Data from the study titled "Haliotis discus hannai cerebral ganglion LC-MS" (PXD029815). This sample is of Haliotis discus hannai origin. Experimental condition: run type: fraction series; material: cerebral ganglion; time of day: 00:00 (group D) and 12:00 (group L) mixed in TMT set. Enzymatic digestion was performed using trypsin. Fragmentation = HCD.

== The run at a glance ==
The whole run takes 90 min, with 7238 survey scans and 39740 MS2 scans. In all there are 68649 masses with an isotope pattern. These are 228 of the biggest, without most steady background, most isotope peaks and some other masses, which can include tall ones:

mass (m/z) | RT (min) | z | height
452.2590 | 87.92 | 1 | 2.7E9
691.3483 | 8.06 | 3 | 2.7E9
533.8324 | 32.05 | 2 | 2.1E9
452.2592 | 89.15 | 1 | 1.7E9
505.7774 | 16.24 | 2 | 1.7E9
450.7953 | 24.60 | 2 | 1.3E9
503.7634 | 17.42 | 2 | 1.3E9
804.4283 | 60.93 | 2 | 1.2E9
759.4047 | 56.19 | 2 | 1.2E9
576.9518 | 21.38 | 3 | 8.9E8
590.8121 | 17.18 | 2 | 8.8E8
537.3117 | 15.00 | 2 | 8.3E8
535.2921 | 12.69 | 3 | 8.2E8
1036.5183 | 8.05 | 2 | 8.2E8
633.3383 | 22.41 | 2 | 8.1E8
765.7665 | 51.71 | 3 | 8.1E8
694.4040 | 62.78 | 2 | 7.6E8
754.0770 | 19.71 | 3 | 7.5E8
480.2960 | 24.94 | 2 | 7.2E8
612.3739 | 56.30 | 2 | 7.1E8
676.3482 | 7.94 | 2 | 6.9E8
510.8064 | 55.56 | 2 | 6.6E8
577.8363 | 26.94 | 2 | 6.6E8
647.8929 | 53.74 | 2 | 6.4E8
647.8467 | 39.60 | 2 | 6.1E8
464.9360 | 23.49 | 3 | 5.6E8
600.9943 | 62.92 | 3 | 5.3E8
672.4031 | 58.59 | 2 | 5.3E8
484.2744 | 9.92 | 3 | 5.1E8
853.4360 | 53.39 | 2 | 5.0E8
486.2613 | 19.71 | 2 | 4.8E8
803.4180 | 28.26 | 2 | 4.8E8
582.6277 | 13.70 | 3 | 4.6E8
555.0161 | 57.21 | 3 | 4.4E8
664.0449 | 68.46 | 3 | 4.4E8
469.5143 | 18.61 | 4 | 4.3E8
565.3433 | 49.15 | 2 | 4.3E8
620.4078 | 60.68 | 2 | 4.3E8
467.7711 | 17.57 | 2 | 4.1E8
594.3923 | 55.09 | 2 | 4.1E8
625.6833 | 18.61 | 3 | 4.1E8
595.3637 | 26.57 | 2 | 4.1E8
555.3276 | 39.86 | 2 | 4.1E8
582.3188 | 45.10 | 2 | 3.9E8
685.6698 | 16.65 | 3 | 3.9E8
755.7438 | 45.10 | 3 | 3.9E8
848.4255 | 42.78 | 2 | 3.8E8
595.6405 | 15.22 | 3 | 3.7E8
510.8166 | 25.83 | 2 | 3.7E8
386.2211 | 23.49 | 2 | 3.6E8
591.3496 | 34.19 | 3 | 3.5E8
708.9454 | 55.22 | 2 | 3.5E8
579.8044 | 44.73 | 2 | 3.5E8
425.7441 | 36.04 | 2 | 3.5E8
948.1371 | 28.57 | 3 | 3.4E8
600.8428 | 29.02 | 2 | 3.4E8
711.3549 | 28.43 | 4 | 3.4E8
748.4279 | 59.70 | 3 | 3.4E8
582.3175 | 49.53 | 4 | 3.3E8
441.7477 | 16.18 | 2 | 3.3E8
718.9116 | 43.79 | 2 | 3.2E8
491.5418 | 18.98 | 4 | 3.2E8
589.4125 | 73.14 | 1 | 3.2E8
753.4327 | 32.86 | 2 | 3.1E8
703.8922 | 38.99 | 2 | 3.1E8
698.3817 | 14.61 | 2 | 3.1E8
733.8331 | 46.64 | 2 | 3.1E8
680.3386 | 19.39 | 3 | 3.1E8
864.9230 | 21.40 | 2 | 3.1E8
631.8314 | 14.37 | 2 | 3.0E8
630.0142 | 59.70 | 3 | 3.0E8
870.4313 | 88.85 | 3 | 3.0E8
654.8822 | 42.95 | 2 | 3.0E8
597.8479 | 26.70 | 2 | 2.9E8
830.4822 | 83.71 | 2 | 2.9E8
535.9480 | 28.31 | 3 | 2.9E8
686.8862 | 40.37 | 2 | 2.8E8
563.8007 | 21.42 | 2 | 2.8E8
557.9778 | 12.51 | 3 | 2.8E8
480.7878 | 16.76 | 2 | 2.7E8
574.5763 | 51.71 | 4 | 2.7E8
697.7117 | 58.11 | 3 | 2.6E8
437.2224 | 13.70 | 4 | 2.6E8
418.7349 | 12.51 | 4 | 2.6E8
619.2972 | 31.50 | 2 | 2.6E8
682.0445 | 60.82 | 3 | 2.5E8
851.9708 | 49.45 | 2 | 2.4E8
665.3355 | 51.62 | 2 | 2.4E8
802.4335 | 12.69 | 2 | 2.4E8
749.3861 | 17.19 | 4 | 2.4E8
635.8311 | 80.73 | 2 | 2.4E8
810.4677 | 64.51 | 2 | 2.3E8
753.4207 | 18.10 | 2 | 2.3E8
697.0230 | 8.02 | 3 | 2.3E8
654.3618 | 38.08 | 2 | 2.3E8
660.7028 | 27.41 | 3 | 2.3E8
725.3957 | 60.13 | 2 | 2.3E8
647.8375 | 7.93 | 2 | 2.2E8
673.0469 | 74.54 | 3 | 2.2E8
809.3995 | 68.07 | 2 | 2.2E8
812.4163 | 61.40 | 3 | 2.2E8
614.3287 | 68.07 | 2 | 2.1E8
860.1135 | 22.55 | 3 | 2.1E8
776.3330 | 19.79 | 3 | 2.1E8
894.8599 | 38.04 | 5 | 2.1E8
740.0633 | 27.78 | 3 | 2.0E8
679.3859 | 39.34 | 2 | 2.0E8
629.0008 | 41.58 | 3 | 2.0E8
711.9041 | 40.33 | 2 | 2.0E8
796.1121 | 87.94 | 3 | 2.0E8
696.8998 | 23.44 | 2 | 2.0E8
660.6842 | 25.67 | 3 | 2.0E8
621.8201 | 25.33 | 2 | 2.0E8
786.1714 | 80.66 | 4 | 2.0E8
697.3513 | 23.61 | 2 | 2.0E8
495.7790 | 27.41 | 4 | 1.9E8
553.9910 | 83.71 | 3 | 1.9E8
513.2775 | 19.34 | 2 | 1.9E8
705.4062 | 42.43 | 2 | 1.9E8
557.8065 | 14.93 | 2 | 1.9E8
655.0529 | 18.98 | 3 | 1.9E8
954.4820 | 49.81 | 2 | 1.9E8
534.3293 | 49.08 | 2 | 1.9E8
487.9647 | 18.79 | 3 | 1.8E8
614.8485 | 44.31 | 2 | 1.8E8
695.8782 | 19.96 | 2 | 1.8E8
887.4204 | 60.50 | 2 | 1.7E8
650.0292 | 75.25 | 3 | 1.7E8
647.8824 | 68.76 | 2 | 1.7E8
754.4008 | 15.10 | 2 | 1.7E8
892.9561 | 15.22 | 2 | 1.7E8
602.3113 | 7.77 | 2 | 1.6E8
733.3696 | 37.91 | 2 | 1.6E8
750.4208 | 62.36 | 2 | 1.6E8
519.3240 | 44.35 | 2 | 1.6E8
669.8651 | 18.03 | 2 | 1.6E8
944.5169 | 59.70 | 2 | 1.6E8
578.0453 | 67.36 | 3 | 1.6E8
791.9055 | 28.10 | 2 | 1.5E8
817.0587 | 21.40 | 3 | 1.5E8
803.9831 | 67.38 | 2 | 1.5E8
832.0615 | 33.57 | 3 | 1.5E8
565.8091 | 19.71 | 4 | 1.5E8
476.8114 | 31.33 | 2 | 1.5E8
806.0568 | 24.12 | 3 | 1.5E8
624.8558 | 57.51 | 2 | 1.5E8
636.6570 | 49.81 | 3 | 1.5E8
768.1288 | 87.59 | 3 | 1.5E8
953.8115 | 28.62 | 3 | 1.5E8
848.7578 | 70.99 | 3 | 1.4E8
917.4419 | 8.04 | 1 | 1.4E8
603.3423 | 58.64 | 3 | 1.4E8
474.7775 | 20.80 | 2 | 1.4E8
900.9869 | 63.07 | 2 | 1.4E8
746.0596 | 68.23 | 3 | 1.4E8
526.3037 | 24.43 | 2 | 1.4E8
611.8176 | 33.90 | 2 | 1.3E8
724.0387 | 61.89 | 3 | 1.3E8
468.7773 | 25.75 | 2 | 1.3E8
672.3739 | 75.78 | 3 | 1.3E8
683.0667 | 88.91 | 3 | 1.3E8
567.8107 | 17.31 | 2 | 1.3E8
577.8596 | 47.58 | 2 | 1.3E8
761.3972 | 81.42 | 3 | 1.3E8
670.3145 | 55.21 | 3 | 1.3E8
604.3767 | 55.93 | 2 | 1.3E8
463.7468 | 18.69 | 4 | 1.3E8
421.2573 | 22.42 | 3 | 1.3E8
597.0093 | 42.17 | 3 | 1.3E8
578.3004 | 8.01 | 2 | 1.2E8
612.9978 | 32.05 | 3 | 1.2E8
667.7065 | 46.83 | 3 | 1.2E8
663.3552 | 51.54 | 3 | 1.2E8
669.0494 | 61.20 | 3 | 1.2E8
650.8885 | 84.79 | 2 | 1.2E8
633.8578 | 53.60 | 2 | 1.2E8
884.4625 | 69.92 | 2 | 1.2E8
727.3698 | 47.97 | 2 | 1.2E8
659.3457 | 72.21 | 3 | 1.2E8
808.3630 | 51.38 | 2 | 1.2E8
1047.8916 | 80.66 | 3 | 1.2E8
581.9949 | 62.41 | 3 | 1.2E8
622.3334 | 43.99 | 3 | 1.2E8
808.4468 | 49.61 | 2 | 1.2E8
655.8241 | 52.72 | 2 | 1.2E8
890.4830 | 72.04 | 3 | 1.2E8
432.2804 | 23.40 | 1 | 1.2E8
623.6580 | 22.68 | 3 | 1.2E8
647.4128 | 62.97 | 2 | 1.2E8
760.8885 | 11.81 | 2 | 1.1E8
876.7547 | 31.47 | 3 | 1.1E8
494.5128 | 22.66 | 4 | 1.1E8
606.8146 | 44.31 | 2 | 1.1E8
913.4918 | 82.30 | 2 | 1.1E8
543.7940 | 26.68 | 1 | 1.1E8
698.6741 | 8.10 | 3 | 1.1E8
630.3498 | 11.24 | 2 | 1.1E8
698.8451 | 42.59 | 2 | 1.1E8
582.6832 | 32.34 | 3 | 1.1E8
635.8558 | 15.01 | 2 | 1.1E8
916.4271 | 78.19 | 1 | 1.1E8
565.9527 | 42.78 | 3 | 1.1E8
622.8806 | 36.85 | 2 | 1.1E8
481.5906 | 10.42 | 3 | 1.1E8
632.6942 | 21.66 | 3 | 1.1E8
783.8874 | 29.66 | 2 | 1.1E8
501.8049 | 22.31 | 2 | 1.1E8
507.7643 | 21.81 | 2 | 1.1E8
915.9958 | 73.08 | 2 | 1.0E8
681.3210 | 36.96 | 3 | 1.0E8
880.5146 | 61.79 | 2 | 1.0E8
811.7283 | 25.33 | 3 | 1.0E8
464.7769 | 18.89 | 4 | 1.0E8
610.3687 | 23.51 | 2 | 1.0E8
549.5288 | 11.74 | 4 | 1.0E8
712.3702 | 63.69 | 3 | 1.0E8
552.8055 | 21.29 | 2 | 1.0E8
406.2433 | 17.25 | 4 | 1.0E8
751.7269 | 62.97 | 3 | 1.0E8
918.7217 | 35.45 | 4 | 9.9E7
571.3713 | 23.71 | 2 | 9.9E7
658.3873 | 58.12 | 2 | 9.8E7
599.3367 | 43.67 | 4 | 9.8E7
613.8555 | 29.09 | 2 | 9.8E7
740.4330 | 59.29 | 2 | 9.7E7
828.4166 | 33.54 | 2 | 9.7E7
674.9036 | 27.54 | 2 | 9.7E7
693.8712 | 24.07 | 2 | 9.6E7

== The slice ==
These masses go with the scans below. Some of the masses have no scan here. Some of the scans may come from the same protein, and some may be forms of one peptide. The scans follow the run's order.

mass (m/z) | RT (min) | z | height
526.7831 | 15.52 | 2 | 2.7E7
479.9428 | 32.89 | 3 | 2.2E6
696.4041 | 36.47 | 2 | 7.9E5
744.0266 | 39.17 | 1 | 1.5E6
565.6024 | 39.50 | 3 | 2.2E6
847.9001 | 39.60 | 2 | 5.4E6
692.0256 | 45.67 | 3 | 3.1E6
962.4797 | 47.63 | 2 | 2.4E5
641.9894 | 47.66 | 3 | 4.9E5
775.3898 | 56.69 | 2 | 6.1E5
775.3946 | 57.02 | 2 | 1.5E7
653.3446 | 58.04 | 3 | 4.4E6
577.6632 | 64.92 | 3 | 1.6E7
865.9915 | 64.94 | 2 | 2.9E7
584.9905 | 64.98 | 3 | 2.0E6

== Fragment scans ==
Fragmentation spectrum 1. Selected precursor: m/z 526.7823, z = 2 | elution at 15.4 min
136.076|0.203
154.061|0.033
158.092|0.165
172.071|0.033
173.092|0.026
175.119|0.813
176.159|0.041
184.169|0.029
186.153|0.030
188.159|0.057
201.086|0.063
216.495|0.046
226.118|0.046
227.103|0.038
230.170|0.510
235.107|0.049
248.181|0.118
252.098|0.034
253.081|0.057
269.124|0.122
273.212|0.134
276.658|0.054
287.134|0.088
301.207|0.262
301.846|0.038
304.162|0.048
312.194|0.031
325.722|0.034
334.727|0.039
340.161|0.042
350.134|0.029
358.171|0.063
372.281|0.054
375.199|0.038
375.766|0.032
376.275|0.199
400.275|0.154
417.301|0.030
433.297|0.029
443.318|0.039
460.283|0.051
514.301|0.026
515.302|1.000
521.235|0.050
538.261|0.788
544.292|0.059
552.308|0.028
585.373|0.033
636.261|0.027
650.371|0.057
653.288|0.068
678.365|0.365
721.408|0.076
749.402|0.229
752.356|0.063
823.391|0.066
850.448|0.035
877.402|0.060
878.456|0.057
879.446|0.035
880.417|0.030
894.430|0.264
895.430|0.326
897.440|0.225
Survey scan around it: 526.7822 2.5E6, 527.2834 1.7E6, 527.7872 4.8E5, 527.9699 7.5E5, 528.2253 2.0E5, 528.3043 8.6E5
Assignments: y1 175.12; y2 304.16; y3 375.20; y4 538.26; y5 653.29; y6 752.36; b1 301.21; b2 400.28; b3 515.30; b4 678.37; b5 749.40; y1-17 158.09; y2-17 287.13; y3-17 358.17; y4-17 521.24; y5-17 636.26; a1 273.21; a2 372.28; a4 650.37; a5 721.41; int AE-28 173.09; int AE 201.09; int YA 235.11; int DYA 350.13; Imm-Y 136.08; cleaved tag 230.17
Candidate: (tmt)-AVDYAER
Certainty: secure
Source protein: Ribosomal protein L8 (RPL8, A0A0H4Q144, Haliotis discus)

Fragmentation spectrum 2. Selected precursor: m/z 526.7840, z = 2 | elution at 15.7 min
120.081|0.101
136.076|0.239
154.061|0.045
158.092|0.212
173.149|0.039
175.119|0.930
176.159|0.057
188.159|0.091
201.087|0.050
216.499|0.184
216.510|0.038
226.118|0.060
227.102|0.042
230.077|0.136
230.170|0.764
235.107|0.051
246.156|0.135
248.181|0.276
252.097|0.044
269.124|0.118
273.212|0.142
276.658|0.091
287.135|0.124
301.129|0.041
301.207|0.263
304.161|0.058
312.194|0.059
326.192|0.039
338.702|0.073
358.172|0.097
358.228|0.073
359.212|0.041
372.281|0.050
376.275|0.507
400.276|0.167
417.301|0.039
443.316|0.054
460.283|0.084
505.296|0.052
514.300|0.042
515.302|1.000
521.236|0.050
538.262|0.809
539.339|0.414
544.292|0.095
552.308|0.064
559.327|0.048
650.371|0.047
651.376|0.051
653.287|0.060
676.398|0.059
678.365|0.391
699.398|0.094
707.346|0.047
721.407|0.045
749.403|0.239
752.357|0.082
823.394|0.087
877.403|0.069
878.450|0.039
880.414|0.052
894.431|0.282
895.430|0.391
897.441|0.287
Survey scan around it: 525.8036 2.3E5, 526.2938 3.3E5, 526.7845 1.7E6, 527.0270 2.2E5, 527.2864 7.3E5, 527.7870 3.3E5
Same precursor as scan 1 and at about the same time. The peaks in common include that scan's b3, b4, b5, y1, y2, y4, y5 and y6.
Assignments: y1 175.12; y2 304.16; y4 538.26; y5 653.29; y6 752.36; b1 301.21; b2 400.28; b3 515.30; b4 678.37; b5 749.40; b6 878.45; y1-17 158.09; y2-17 287.14; y3-17 358.17; y4-17 521.24; a1 273.21; a2 372.28; a4 650.37; a5 721.41; int AE 201.09; int YA 235.11; Imm-Y 136.08; cleaved tag 230.17
Candidate: (tmt)-AVDYAER
Certainty: secure
Source protein: Ribosomal protein L8 (RPL8, A0A0H4Q144, Haliotis discus)

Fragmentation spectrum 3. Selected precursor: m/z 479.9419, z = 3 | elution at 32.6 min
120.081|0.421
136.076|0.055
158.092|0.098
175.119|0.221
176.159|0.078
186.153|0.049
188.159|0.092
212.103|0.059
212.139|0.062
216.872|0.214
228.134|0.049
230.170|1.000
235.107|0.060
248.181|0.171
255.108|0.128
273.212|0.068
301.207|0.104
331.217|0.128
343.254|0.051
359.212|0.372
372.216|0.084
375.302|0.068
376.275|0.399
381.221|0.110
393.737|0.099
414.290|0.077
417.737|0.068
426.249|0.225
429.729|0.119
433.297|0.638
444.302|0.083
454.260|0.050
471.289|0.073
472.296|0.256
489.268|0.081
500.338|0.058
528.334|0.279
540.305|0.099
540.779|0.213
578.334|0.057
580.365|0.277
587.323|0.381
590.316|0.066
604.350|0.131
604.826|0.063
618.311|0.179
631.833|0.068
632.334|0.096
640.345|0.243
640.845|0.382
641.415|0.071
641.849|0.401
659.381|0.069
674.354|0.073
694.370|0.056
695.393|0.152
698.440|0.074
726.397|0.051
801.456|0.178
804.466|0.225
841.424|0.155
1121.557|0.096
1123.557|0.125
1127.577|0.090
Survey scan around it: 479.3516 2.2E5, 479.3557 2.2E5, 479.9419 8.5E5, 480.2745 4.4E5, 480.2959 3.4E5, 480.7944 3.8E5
Assignments: y1 376.28; y2 433.30; y3 580.37; y4 695.39; y5^2 426.25; y7^2 540.31; b1 359.21; b2 472.30; b3 587.32; b4^2 372.22; b5^2 429.73; y5-17^2 417.74; b4-17 726.40; b5-17 841.42; a1 331.22; a2 444.30; Imm-F 120.08; cleaved tag 230.17
Candidate: (tmt)-EIDRDFGK(tmt)
Certainty: secure
Source protein: Ribosomal protein L3 (RPL3, A0A0H4PMN8, Haliotis discus)

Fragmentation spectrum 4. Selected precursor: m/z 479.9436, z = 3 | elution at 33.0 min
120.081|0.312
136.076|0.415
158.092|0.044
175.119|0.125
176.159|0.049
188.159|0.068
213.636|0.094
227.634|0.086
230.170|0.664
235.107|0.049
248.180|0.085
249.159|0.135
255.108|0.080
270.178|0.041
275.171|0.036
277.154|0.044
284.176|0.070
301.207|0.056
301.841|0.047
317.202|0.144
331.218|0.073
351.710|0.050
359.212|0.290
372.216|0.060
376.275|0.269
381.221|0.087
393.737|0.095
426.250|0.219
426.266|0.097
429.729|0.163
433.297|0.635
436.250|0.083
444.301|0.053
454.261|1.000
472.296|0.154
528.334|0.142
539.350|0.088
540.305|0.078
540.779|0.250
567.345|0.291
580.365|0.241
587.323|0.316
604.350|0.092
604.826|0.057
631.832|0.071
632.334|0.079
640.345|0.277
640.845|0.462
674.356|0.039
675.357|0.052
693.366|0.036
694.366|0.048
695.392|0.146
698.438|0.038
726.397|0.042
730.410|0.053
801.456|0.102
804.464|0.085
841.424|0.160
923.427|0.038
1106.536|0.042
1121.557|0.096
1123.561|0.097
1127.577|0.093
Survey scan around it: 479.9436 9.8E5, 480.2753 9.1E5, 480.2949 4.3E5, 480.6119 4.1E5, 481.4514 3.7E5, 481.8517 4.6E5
Same precursor as scan 3 and at about the same time. The peaks in common include that scan's b4^2, b5^2, y1, y2, y3, y4, y5^2 and y7^2.
Assignments: y1 376.28; y2 433.30; y3 580.37; y4 695.39; y5^2 426.25; y7^2 540.31; b1 359.21; b2 472.30; b3 587.32; b4^2 372.22; b5^2 429.73; b4-17 726.40; b5-17 841.42; a1 331.22; a2 444.30; Imm-F 120.08; cleaved tag 230.17
Candidate: (tmt)-EIDRDFGK(tmt)
Certainty: secure
Source protein: Ribosomal protein L3 (RPL3, A0A0H4PMN8, Haliotis discus)

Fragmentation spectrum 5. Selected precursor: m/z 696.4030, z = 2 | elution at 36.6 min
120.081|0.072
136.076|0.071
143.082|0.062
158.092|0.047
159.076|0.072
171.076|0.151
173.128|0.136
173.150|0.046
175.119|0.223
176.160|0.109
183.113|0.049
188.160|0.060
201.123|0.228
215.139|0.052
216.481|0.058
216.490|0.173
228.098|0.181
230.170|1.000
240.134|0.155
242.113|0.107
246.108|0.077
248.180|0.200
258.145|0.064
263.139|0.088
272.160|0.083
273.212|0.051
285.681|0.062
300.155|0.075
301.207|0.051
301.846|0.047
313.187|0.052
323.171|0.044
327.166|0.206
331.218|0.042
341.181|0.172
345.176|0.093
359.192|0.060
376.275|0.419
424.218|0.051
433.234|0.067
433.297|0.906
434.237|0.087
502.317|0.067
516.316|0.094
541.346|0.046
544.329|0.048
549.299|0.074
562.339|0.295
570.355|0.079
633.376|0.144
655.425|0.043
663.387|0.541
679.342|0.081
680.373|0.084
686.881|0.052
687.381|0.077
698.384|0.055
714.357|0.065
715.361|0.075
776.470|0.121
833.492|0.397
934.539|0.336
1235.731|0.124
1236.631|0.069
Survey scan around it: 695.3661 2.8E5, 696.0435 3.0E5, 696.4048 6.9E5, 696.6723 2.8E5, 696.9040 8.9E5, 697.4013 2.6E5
Assignments: y1 376.28; y2 433.30; y3 562.34; y4 663.39; y5 776.47; y6 833.49; y7 934.54; b2 201.12; b3 258.15; b4 345.18; y3-18 544.33; b2-18 183.11; b3-18 240.13; b4-18 327.17; a2 173.13; int TG 159.08; int IT 215.14; int TGS-18 228.10; int TGS 246.11; int ITG 272.16; int TGSI 359.19; cleaved tag 230.17
Candidate: VTGSITGLTEGK(tmt)
Certainty: secure
Source protein: Superoxide dismutase [Cu-Zn] (A0A5K5D8D9, Haliotis discus)

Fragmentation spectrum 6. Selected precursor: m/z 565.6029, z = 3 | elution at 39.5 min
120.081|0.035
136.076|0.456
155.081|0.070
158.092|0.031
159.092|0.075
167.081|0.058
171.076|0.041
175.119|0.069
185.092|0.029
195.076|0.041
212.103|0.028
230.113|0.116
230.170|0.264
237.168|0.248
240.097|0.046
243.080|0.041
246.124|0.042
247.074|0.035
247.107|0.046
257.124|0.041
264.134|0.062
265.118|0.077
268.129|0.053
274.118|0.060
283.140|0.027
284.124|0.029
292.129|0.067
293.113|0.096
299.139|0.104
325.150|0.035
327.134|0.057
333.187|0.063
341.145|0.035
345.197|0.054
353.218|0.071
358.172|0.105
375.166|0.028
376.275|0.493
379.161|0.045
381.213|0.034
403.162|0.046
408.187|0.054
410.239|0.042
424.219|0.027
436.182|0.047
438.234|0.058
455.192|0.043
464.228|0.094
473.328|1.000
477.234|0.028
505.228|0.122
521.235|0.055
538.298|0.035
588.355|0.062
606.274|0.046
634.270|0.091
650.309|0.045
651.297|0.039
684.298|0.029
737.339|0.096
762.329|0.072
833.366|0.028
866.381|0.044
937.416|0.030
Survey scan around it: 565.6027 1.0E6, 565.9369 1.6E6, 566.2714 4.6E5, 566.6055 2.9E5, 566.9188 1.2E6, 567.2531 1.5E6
Assignments: y1 376.28; y2 473.33; y2^2 237.17; y3 588.36; b2 230.11; b3 358.17; b4 521.24; b5 684.30; b2-18 212.10; b3-17 341.15; int MD 247.07; int QQ 257.12; int QY-28 264.13; int YE-28 265.12; int QY 292.13; int YE 293.11; int YY-28 299.14; int YY 327.13; int QYY 455.19; Imm-Y 136.08; cleaved tag 230.17
Candidate: TQQYYYEMDPK(tmt)
Certainty: secure
Source protein: Alpha-1,4 glucan phosphorylase (Pyg, A0A4P2VS78, Haliotis discus)

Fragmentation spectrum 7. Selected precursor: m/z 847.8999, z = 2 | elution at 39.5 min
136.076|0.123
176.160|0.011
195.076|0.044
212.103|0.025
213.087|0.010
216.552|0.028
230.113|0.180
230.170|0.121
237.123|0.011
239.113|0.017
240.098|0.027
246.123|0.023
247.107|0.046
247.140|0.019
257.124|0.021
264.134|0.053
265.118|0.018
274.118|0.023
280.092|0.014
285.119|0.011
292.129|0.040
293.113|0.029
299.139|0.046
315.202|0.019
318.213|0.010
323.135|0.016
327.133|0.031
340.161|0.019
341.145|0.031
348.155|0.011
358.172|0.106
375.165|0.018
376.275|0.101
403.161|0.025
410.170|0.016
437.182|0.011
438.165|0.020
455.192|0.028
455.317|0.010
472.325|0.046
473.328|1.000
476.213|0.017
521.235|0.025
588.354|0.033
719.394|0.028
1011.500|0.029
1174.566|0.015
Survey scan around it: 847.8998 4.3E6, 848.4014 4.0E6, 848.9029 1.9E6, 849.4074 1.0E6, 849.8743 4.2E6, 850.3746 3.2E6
The same neutral mass as scan 6, at another charge and at about the same time. Shared peaks include scan 6's b2, b3, b4, y1, y2 and y3.
Assignments: y1 376.28; y2 473.33; y3 588.35; y4 719.39; y6 1011.50; y7 1174.57; b2 230.11; b3 358.17; b4 521.24; y2-18 455.32; b2-18 212.10; b2-17 213.09; b3-18 340.16; b3-17 341.15; int QQ 257.12; int QY-28 264.13; int YE-28 265.12; int QY 292.13; int YE 293.11; int YY-28 299.14; int YY 327.13; int QYY 455.19; Imm-Y 136.08; cleaved tag 230.17
Candidate: TQQYYYEMDPK(tmt)
Certainty: secure
Source protein: Alpha-1,4 glucan phosphorylase (Pyg, A0A4P2VS78, Haliotis discus)

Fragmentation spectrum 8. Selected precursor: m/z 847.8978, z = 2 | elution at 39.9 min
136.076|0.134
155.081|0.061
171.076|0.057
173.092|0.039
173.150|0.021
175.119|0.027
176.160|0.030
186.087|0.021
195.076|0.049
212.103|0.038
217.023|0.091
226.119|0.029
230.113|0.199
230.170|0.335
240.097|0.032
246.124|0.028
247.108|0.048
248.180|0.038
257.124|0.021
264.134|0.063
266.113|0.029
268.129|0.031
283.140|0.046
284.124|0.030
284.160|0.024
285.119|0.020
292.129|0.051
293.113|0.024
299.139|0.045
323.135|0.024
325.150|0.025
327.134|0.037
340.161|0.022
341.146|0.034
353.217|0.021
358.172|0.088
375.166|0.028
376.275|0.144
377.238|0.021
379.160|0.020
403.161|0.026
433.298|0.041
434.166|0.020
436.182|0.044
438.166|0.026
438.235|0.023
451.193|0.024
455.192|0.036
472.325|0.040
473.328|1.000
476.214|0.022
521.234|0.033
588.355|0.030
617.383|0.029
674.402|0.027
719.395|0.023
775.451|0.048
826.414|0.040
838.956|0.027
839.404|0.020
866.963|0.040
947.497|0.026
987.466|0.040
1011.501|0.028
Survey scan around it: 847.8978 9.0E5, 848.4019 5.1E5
Same precursor as scan 7 and at about the same time. Shared peaks include scan 7's b2, b3, b4, y1, y2, y3, y4 and y6.
Assignments: y1 376.28; y2 473.33; y3 588.36; y4 719.40; y6 1011.50; b2 230.11; b3 358.17; b4 521.23; b2-18 212.10; b3-18 340.16; b3-17 341.15; int QQ 257.12; int QY-28 264.13; int QY 292.13; int YE 293.11; int YY-28 299.14; int YY 327.13; int QYY 455.19; Imm-Y 136.08; cleaved tag 230.17
Candidate: TQQYYYEMDPK(tmt)
Certainty: secure
Source protein: Alpha-1,4 glucan phosphorylase (Pyg, A0A4P2VS78, Haliotis discus)

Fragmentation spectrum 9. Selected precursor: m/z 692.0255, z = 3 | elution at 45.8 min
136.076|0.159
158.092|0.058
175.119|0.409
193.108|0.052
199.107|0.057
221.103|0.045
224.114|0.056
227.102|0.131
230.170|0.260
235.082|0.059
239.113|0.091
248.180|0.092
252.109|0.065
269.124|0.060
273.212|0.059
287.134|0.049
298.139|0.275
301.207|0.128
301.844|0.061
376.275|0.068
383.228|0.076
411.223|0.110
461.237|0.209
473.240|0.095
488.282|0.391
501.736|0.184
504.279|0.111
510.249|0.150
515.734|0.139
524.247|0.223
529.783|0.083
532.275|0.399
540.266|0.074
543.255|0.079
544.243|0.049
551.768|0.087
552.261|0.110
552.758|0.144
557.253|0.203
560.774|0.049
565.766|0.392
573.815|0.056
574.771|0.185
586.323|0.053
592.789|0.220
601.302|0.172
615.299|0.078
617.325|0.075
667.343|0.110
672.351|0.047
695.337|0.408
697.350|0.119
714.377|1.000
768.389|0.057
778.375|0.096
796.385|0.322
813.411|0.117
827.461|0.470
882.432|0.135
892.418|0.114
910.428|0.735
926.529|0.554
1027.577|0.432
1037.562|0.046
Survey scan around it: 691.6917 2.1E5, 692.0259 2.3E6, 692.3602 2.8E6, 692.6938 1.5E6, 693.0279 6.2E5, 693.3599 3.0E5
Assignments: y1 175.12; y4 488.28; y5 617.33; y6 714.38; y7 827.46; y8 926.53; y9 1027.58; b1 301.21; b2 461.24; b3 532.28; b4 695.34; b5 796.39; b6 910.43; b7^2 524.25; b8^2 574.77; y1-17 158.09; y2-17 287.13; y6-17 697.35; y10-18^2 573.82; b5-18 778.38; b6-18 892.42; b7-17^2 515.73; b8-18^2 565.77; b9-18^2 615.30; a1 273.21; a3 504.28; a4 667.34; a5 768.39; a6 882.43; int PE-28 199.11; int HT-18 221.10; int NH-28 224.11; int PE 227.10; int HT 239.11; int NH 252.11; int PEA 298.14; int LPEA 411.22; int PEALE 540.27; Imm-Y 136.08; cleaved tag 230.17
Candidate: (tmt)-AC(cam)AYTNHTVLPEALER
Certainty: secure
Source protein: Alpha-1,4 glucan phosphorylase (Pyg, A0A4P2VS78, Haliotis discus)

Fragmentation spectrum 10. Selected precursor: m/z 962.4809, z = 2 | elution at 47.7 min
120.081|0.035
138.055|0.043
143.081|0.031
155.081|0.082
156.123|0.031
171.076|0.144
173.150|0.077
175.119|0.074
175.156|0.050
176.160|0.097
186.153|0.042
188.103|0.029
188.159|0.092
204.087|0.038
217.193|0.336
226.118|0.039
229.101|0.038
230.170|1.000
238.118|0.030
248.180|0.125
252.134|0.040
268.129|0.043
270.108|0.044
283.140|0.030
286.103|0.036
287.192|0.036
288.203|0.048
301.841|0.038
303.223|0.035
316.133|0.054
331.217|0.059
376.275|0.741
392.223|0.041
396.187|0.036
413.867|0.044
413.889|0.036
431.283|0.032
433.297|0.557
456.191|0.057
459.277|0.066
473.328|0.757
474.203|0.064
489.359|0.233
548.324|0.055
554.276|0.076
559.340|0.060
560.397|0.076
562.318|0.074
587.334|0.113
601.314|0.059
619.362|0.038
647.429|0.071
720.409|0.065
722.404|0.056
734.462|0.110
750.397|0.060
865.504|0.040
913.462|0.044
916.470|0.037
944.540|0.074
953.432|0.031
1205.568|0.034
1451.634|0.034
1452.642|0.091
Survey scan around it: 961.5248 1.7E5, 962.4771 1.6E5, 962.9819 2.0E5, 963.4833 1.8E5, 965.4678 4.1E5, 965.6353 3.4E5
Against scan 6, this peptide measures about 229.16 Da heavier. The peaks in common include that scan's y1 and y2. Moved by the same mass: scan 6's b2 to 459.28, b3 to 587.33, b4 to 750.40, b5 to 913.46.
Assignments: y1 376.28; y2 473.33; b1 331.22; b2 459.28; b3 587.33; b4 750.40; b5 913.46; b7 1205.57; b9 1451.63; a1 303.22; a2 431.28; a3 559.34; a4 722.40; cleaved tag 230.17
Candidate: (tmt)-TQQYYYEMDPK(tmt)
Certainty: secure
Source protein: Alpha-1,4 glucan phosphorylase (Pyg, A0A4P2VS78, Haliotis discus)

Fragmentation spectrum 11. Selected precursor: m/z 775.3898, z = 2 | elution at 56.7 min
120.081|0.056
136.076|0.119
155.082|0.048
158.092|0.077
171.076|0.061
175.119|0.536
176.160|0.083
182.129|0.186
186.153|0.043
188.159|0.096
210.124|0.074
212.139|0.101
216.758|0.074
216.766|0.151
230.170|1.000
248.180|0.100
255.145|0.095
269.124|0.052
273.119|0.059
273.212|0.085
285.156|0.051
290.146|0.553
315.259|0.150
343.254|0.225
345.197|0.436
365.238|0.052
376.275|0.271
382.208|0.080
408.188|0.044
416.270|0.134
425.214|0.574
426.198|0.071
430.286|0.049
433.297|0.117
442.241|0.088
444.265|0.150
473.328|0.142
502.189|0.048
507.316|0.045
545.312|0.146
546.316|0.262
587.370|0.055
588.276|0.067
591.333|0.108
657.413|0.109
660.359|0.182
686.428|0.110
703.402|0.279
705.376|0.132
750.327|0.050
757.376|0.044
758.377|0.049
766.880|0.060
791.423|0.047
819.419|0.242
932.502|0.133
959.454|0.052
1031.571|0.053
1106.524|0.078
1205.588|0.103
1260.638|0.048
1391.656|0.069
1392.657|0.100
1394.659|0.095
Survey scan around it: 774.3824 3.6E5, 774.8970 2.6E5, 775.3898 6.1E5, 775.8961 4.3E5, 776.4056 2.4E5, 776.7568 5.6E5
Assignments: y1 175.12; y2 290.15; y8 959.45; y9 1106.52; y10 1205.59; b1 345.20; b2 444.27; b3 591.33; b4 705.38; b5 819.42; b6 932.50; b7 1031.57; b9 1260.64; y1-17 158.09; y2-17 273.12; y4-17 502.19; a2 416.27; a5 791.42; precursor-17^2 766.88; Imm-F 120.08; cleaved tag 230.17
Candidate: (tmt)-DVFNNLVNDDR
Certainty: probable
Source protein: Alpha-1,4 glucan phosphorylase (Pyg, A0A4P2VS78, Haliotis discus)

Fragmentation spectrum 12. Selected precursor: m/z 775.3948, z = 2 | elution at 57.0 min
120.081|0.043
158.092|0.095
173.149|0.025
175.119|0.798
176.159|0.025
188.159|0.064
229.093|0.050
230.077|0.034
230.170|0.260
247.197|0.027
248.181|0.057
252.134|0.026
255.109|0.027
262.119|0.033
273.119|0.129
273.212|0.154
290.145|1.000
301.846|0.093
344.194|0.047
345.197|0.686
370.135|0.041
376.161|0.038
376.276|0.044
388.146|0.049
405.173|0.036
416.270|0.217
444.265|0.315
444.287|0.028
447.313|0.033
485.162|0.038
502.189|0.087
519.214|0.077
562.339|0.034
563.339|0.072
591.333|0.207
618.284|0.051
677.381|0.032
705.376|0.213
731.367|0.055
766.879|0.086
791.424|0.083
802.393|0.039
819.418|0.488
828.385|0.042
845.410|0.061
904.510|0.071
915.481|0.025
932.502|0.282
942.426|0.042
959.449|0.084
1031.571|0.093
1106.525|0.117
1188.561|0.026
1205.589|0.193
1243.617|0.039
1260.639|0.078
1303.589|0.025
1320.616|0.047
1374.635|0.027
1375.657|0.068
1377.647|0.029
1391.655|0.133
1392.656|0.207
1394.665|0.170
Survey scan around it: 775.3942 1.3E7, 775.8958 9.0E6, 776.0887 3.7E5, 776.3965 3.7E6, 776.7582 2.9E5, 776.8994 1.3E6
Same precursor as scan 11 and at about the same time. Shared peaks include that scan's b6, b7, b9, y1, y2, y8, y9 and y10.
Assignments: y1 175.12; y2 290.15; y3 405.17; y4 519.21; y5 618.28; y6 731.37; y7 845.41; y8 959.45; y9 1106.53; y10 1205.59; b1 345.20; b2 444.27; b3 591.33; b4 705.38; b5 819.42; b6 932.50; b7 1031.57; b9 1260.64; b10 1375.66; y1-17 158.09; y2-17 273.12; y3-17 388.15; y4-17 502.19; y7-17 828.39; y8-17 942.43; y10-17 1188.56; b5-17 802.39; b6-17 915.48; b9-17 1243.62; a2 416.27; a3 563.34; a4 677.38; a5 791.42; a6 904.51; precursor-17^2 766.88; int NN 229.09; int ND 230.08; int FN 262.12; int FNN 376.16; Imm-F 120.08; cleaved tag 230.17
Candidate: (tmt)-DVFNNLVNDDR
Certainty: secure
Source protein: Alpha-1,4 glucan phosphorylase (Pyg, A0A4P2VS78, Haliotis discus)

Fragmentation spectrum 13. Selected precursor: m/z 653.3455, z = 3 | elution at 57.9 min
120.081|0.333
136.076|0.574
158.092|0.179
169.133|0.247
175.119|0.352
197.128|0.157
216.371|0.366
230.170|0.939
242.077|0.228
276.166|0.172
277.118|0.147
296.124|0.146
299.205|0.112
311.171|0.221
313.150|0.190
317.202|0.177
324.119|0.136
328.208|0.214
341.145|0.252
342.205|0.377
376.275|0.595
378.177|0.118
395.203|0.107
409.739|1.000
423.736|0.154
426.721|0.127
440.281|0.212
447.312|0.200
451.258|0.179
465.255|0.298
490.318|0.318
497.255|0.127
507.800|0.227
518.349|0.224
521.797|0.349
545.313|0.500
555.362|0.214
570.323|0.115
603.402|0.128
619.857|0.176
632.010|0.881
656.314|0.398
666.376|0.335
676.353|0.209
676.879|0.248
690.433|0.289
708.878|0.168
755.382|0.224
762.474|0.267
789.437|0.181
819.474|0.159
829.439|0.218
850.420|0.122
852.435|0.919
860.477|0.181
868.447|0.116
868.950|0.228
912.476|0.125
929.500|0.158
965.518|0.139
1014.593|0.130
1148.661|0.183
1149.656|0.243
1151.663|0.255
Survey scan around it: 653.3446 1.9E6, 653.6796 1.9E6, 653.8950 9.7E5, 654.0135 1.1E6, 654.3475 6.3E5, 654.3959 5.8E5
Assignments: y1 175.12; y3 395.20; y5 656.31; y6 755.38; y7 852.44; y7^2 426.72; y8 965.52; b4^2 342.21; b5^2 423.74; b6^2 497.26; b10^2 708.88; y1-17 158.09; y3-17 378.18; b2-17 440.28; b4-17 666.38; b5-17 829.44; b6-64 929.50; precursor-64^3 632.01; int PVN 311.17; Imm-F 120.08; Imm-Y 136.08; cleaved tag 230.17
Candidate: (tmt)-ARPEYM(ox)LPVNFYGR
Certainty: secure
Source protein: Alpha-1,4 glucan phosphorylase (Pyg, A0A4P2VS78, Haliotis discus)

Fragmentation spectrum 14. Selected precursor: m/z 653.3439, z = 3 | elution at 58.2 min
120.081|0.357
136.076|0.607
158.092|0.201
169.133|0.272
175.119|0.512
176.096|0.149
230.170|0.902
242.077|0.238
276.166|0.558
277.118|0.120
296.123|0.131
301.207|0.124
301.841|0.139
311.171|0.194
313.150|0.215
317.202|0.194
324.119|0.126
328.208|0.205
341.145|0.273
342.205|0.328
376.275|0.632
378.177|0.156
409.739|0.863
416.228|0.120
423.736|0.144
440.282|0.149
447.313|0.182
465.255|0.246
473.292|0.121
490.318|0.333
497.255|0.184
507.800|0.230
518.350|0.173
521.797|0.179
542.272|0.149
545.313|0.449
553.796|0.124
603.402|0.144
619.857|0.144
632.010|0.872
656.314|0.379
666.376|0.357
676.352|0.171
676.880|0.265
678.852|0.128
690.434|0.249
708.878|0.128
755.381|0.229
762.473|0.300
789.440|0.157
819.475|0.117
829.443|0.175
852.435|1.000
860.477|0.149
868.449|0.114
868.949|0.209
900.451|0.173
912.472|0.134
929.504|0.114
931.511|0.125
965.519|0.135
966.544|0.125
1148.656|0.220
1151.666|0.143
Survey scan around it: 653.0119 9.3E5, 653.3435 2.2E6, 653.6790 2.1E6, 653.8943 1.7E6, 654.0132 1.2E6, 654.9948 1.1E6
The same precursor as scan 13 and at about the same time. Shared peaks include that scan's b5^2, b6^2, b10^2, y1, y5, y6, y7 and y8.
Assignments: y1 175.12; y4 542.27; y5 656.31; y6 755.38; y7 852.44; y8 965.52; b1 301.21; b4^2 342.21; b5^2 423.74; b6^2 497.26; b7^2 553.80; b10^2 708.88; y1-17 158.09; y3-17 378.18; b2-17 440.28; b4-17 666.38; b5-17 829.44; b6-64 929.50; precursor-64^3 632.01; int PVN 311.17; Imm-F 120.08; Imm-Y 136.08; cleaved tag 230.17
Candidate: (tmt)-ARPEYM(ox)LPVNFYGR
Certainty: secure
Source protein: Alpha-1,4 glucan phosphorylase (Pyg, A0A4P2VS78, Haliotis discus)

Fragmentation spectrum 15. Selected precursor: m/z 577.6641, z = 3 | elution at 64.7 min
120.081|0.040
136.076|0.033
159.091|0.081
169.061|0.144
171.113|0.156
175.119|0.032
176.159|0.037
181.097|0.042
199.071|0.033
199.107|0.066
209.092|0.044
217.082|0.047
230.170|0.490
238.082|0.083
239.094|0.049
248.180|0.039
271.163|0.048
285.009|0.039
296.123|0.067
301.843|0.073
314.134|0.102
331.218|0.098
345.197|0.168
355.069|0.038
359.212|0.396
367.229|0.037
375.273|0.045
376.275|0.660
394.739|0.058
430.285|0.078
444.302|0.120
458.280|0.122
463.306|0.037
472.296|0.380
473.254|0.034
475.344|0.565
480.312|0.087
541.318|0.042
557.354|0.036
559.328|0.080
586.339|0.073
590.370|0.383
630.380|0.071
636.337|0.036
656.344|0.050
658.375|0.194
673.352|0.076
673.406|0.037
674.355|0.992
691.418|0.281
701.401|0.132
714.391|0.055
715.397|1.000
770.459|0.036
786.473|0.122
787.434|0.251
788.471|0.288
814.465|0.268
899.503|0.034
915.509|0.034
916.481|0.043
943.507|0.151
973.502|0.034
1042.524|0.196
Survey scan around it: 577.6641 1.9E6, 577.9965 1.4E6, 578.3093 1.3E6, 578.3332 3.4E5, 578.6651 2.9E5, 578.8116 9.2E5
Assignments: y1 376.28; y2 475.34; y3 590.37; y4 691.42; y5 788.47; y5^2 394.74; b1 359.21; b2 472.30; b3 658.38; b4 715.40; b5 814.47; b6 943.51; y4-18 673.41; y5-18 770.46; y6-18 899.50; a1 331.22; a2 444.30; a3 630.38; a5 786.47; a6 915.51; int PT-28 171.11; int PT-18 181.10; int TD-18 199.07; int PT 199.11; int TD 217.08; int PTD-18 296.12; int PTD 314.13; Imm-W 159.09; cleaved tag 230.17
Candidate: (tmt)-EIWGVEPTDVK(tmt)
Certainty: secure
Source protein: Alpha-1,4 glucan phosphorylase (Pyg, A0A4P2VS78, Haliotis discus)

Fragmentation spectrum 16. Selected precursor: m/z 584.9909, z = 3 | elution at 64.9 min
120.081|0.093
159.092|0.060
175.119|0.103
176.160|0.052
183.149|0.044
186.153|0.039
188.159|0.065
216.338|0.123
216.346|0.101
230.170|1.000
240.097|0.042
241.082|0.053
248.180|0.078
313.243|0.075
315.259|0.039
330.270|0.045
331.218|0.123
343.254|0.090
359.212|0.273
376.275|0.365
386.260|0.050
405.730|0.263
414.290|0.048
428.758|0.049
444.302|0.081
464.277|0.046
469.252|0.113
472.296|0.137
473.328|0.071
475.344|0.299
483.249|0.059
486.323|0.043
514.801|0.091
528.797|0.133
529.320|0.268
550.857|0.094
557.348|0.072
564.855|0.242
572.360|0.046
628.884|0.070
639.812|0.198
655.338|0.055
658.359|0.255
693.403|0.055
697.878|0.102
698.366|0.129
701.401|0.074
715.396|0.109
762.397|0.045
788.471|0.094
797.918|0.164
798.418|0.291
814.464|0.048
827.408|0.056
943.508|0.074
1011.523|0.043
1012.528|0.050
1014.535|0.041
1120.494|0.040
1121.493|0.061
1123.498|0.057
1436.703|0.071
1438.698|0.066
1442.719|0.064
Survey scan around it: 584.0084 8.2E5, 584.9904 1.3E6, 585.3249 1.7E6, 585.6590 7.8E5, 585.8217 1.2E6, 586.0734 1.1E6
Compared with scan 15, the neutral mass is about 21.98 Da heavier. Recurring here: that scan's b1, b2, b4, b5, b6, y1 and y2. Moved by the same mass, divided by the ion's charge: that scan's y5^2 to 405.73.
Assignments: y1 376.28; y2 475.34; y5^2 405.73; y10^2 697.88; b1 359.21; b2 472.30; b4 715.40; b5 814.46; b6 943.51; a1 331.22; a2 444.30; Imm-W 159.09; cleaved tag 230.17
Candidate: (tmt)-EIWGVEPTDVK(tmt) plus a sodium ion in place of a proton (+21.982 Da), site not determined
Certainty: probable
Source protein: Alpha-1,4 glucan phosphorylase (Pyg, A0A4P2VS78, Haliotis discus)

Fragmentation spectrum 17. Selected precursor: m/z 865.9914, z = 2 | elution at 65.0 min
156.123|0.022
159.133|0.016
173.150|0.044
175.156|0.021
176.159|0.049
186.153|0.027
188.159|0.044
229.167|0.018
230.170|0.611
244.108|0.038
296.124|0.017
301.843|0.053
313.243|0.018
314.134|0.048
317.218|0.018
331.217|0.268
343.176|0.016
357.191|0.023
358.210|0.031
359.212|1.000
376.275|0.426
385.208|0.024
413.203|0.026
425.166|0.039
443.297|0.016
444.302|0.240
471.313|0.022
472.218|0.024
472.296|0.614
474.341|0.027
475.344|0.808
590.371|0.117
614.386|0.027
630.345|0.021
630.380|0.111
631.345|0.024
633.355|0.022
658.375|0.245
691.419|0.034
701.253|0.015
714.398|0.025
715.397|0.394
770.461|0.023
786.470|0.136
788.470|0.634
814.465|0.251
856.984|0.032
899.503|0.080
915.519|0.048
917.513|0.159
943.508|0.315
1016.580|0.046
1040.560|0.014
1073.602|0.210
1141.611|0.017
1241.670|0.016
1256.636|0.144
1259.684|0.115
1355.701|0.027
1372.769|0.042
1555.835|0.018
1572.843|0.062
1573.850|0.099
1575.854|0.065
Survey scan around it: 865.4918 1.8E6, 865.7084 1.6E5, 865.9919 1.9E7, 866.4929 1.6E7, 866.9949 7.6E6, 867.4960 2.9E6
Same neutral mass as scan 15, in a different charge state and at about the same time. Recurring here: scan 15's b4, b5, b6, y1, y2, y3, y4 and y5.
Assignments: y1 376.28; y2 475.34; y3 590.37; y4 691.42; y5 788.47; y6 917.51; y7 1016.58; y8 1073.60; y9 1259.68; y9^2 630.35; y10 1372.77; b1 359.21; b2 472.30; b3 658.38; b4 715.40; b5 814.47; b6 943.51; b7 1040.56; b8 1141.61; b9 1256.64; b10 1355.70; y5-18 770.46; y6-18 899.50; y9-18 1241.67; a1 331.22; a2 444.30; a3 630.38; a5 786.47; a6 915.52; precursor-18^2 856.98; int WG 244.11; int PTD-18 296.12; int PTD 314.13; int WGV 343.18; int IWG 357.19; int PTDV 413.20; int WGVE 472.22; cleaved tag 230.17
Candidate: (tmt)-EIWGVEPTDVK(tmt)
Certainty: secure
Source protein: Alpha-1,4 glucan phosphorylase (Pyg, A0A4P2VS78, Haliotis discus)

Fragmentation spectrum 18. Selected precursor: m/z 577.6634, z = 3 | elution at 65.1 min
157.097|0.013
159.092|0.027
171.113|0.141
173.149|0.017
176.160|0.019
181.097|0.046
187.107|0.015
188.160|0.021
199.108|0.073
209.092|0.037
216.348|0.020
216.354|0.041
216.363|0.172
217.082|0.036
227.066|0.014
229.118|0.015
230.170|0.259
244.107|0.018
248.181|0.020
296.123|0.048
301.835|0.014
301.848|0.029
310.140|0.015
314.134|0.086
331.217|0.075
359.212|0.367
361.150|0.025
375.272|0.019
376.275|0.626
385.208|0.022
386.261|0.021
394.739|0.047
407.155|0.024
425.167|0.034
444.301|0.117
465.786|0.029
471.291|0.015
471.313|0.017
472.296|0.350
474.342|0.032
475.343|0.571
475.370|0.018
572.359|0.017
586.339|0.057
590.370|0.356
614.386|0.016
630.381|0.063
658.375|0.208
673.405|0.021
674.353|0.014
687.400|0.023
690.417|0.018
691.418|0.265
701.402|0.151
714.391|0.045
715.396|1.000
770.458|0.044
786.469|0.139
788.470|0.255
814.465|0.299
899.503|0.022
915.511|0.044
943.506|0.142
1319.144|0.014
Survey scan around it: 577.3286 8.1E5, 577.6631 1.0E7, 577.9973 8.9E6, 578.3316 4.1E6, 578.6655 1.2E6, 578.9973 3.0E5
Same neutral mass as scan 17, in a different charge state and at about the same time. Recurring here: that scan's b4, b5, b6, y1, y2, y3, y4 and y5.
Assignments: y1 376.28; y2 475.34; y3 590.37; y4 691.42; y5 788.47; y5^2 394.74; b1 359.21; b2 472.30; b3 658.38; b4 715.40; b5 814.47; b6 943.51; y3-18 572.36; y4-18 673.41; y5-18 770.46; y6-18 899.50; a1 331.22; a2 444.30; a3 630.38; a4 687.40; a5 786.47; a6 915.51; int GV 157.10; int PT-28 171.11; int PT-18 181.10; int PT 199.11; int TD 217.08; int VE 229.12; int WG 244.11; int PTD-18 296.12; int PTD 314.13; Imm-W 159.09; cleaved tag 230.17
Candidate: (tmt)-EIWGVEPTDVK(tmt)
Certainty: secure
Source protein: Alpha-1,4 glucan phosphorylase (Pyg, A0A4P2VS78, Haliotis discus)

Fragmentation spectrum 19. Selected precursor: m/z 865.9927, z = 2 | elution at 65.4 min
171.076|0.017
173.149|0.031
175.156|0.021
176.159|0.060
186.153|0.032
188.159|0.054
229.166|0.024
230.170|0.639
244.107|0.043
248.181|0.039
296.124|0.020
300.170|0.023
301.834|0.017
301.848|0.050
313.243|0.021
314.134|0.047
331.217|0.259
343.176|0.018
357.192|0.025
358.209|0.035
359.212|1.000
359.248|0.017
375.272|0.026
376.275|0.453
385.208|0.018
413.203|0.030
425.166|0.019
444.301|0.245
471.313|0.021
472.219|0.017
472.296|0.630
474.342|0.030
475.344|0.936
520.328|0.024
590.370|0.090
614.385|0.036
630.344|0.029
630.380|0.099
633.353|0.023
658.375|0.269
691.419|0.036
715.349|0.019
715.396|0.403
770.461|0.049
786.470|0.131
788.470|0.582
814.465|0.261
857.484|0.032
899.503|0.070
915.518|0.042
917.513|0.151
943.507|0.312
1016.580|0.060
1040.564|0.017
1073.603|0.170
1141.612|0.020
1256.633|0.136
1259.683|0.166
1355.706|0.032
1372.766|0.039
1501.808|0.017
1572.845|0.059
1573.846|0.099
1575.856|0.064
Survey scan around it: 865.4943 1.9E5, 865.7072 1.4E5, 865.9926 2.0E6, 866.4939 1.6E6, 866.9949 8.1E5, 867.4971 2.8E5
Same neutral mass as scan 15, in a different charge state. Shared peaks include scan 15's b4, b5, b6, y1, y2, y3, y4 and y5.
Assignments: y1 376.28; y2 475.34; y3 590.37; y4 691.42; y5 788.47; y6 917.51; y7 1016.58; y8 1073.60; y9 1259.68; y9^2 630.34; y10 1372.77; b1 359.21; b2 472.30; b3 658.38; b4 715.40; b5 814.47; b6 943.51; b7 1040.56; b8 1141.61; b9 1256.63; b10 1355.71; y1-17 359.25; y5-18 770.46; y6-18 899.50; a1 331.22; a2 444.30; a3 630.38; a5 786.47; a6 915.52; precursor-17^2 857.48; int WG 244.11; int PTD-18 296.12; int IW 300.17; int PTD 314.13; int WGV 343.18; int IWG 357.19; int PTDV 413.20; int WGVE 472.22; cleaved tag 230.17
Candidate: (tmt)-EIWGVEPTDVK(tmt)
Certainty: secure
Source protein: Alpha-1,4 glucan phosphorylase (Pyg, A0A4P2VS78, Haliotis discus)

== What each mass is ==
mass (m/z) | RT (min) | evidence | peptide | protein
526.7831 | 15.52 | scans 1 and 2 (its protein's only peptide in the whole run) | (tmt)-AVDYAER | RPL8 (rests on one peptide)
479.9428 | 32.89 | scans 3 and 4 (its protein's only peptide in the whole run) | (tmt)-EIDRDFGK(tmt) | RPL3 (rests on one peptide)
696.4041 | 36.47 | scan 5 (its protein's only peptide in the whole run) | VTGSITGLTEGK(tmt) | Superoxide dismutase [Cu-Zn] (A0A5K5D8D9) (rests on one peptide)
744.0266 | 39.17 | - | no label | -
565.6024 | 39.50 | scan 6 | TQQYYYEMDPK(tmt) | Pyg
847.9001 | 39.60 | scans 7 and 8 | TQQYYYEMDPK(tmt) | Pyg
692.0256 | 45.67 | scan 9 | (tmt)-AC(cam)AYTNHTVLPEALER | Pyg
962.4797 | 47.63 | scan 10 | (tmt)-TQQYYYEMDPK(tmt) | Pyg
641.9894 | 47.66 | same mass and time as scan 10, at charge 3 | (tmt)-TQQYYYEMDPK(tmt) | Pyg
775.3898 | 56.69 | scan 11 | (tmt)-DVFNNLVNDDR | Pyg
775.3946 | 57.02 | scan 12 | (tmt)-DVFNNLVNDDR | Pyg
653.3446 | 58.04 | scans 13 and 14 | (tmt)-ARPEYM(ox)LPVNFYGR | Pyg
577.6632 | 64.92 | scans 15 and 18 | (tmt)-EIWGVEPTDVK(tmt) | Pyg
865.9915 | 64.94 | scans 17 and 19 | (tmt)-EIWGVEPTDVK(tmt) | Pyg
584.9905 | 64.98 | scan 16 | (tmt)-EIWGVEPTDVK(tmt) with a sodium ion in place of a proton (+21.982 Da) (unlocalised) | Pyg

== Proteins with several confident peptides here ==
- Scans 6, 7, 8, 9, 10, 11, 12, 13, 14, 15, 16, 17, 18 and 19: 5 peptides of Alpha-1,4 glucan phosphorylase (Pyg, A0A4P2VS78, Haliotis discus). These scans cover residues 72-82, 194-207, 373-388, 762-772 and 825-835 of its 853 residues.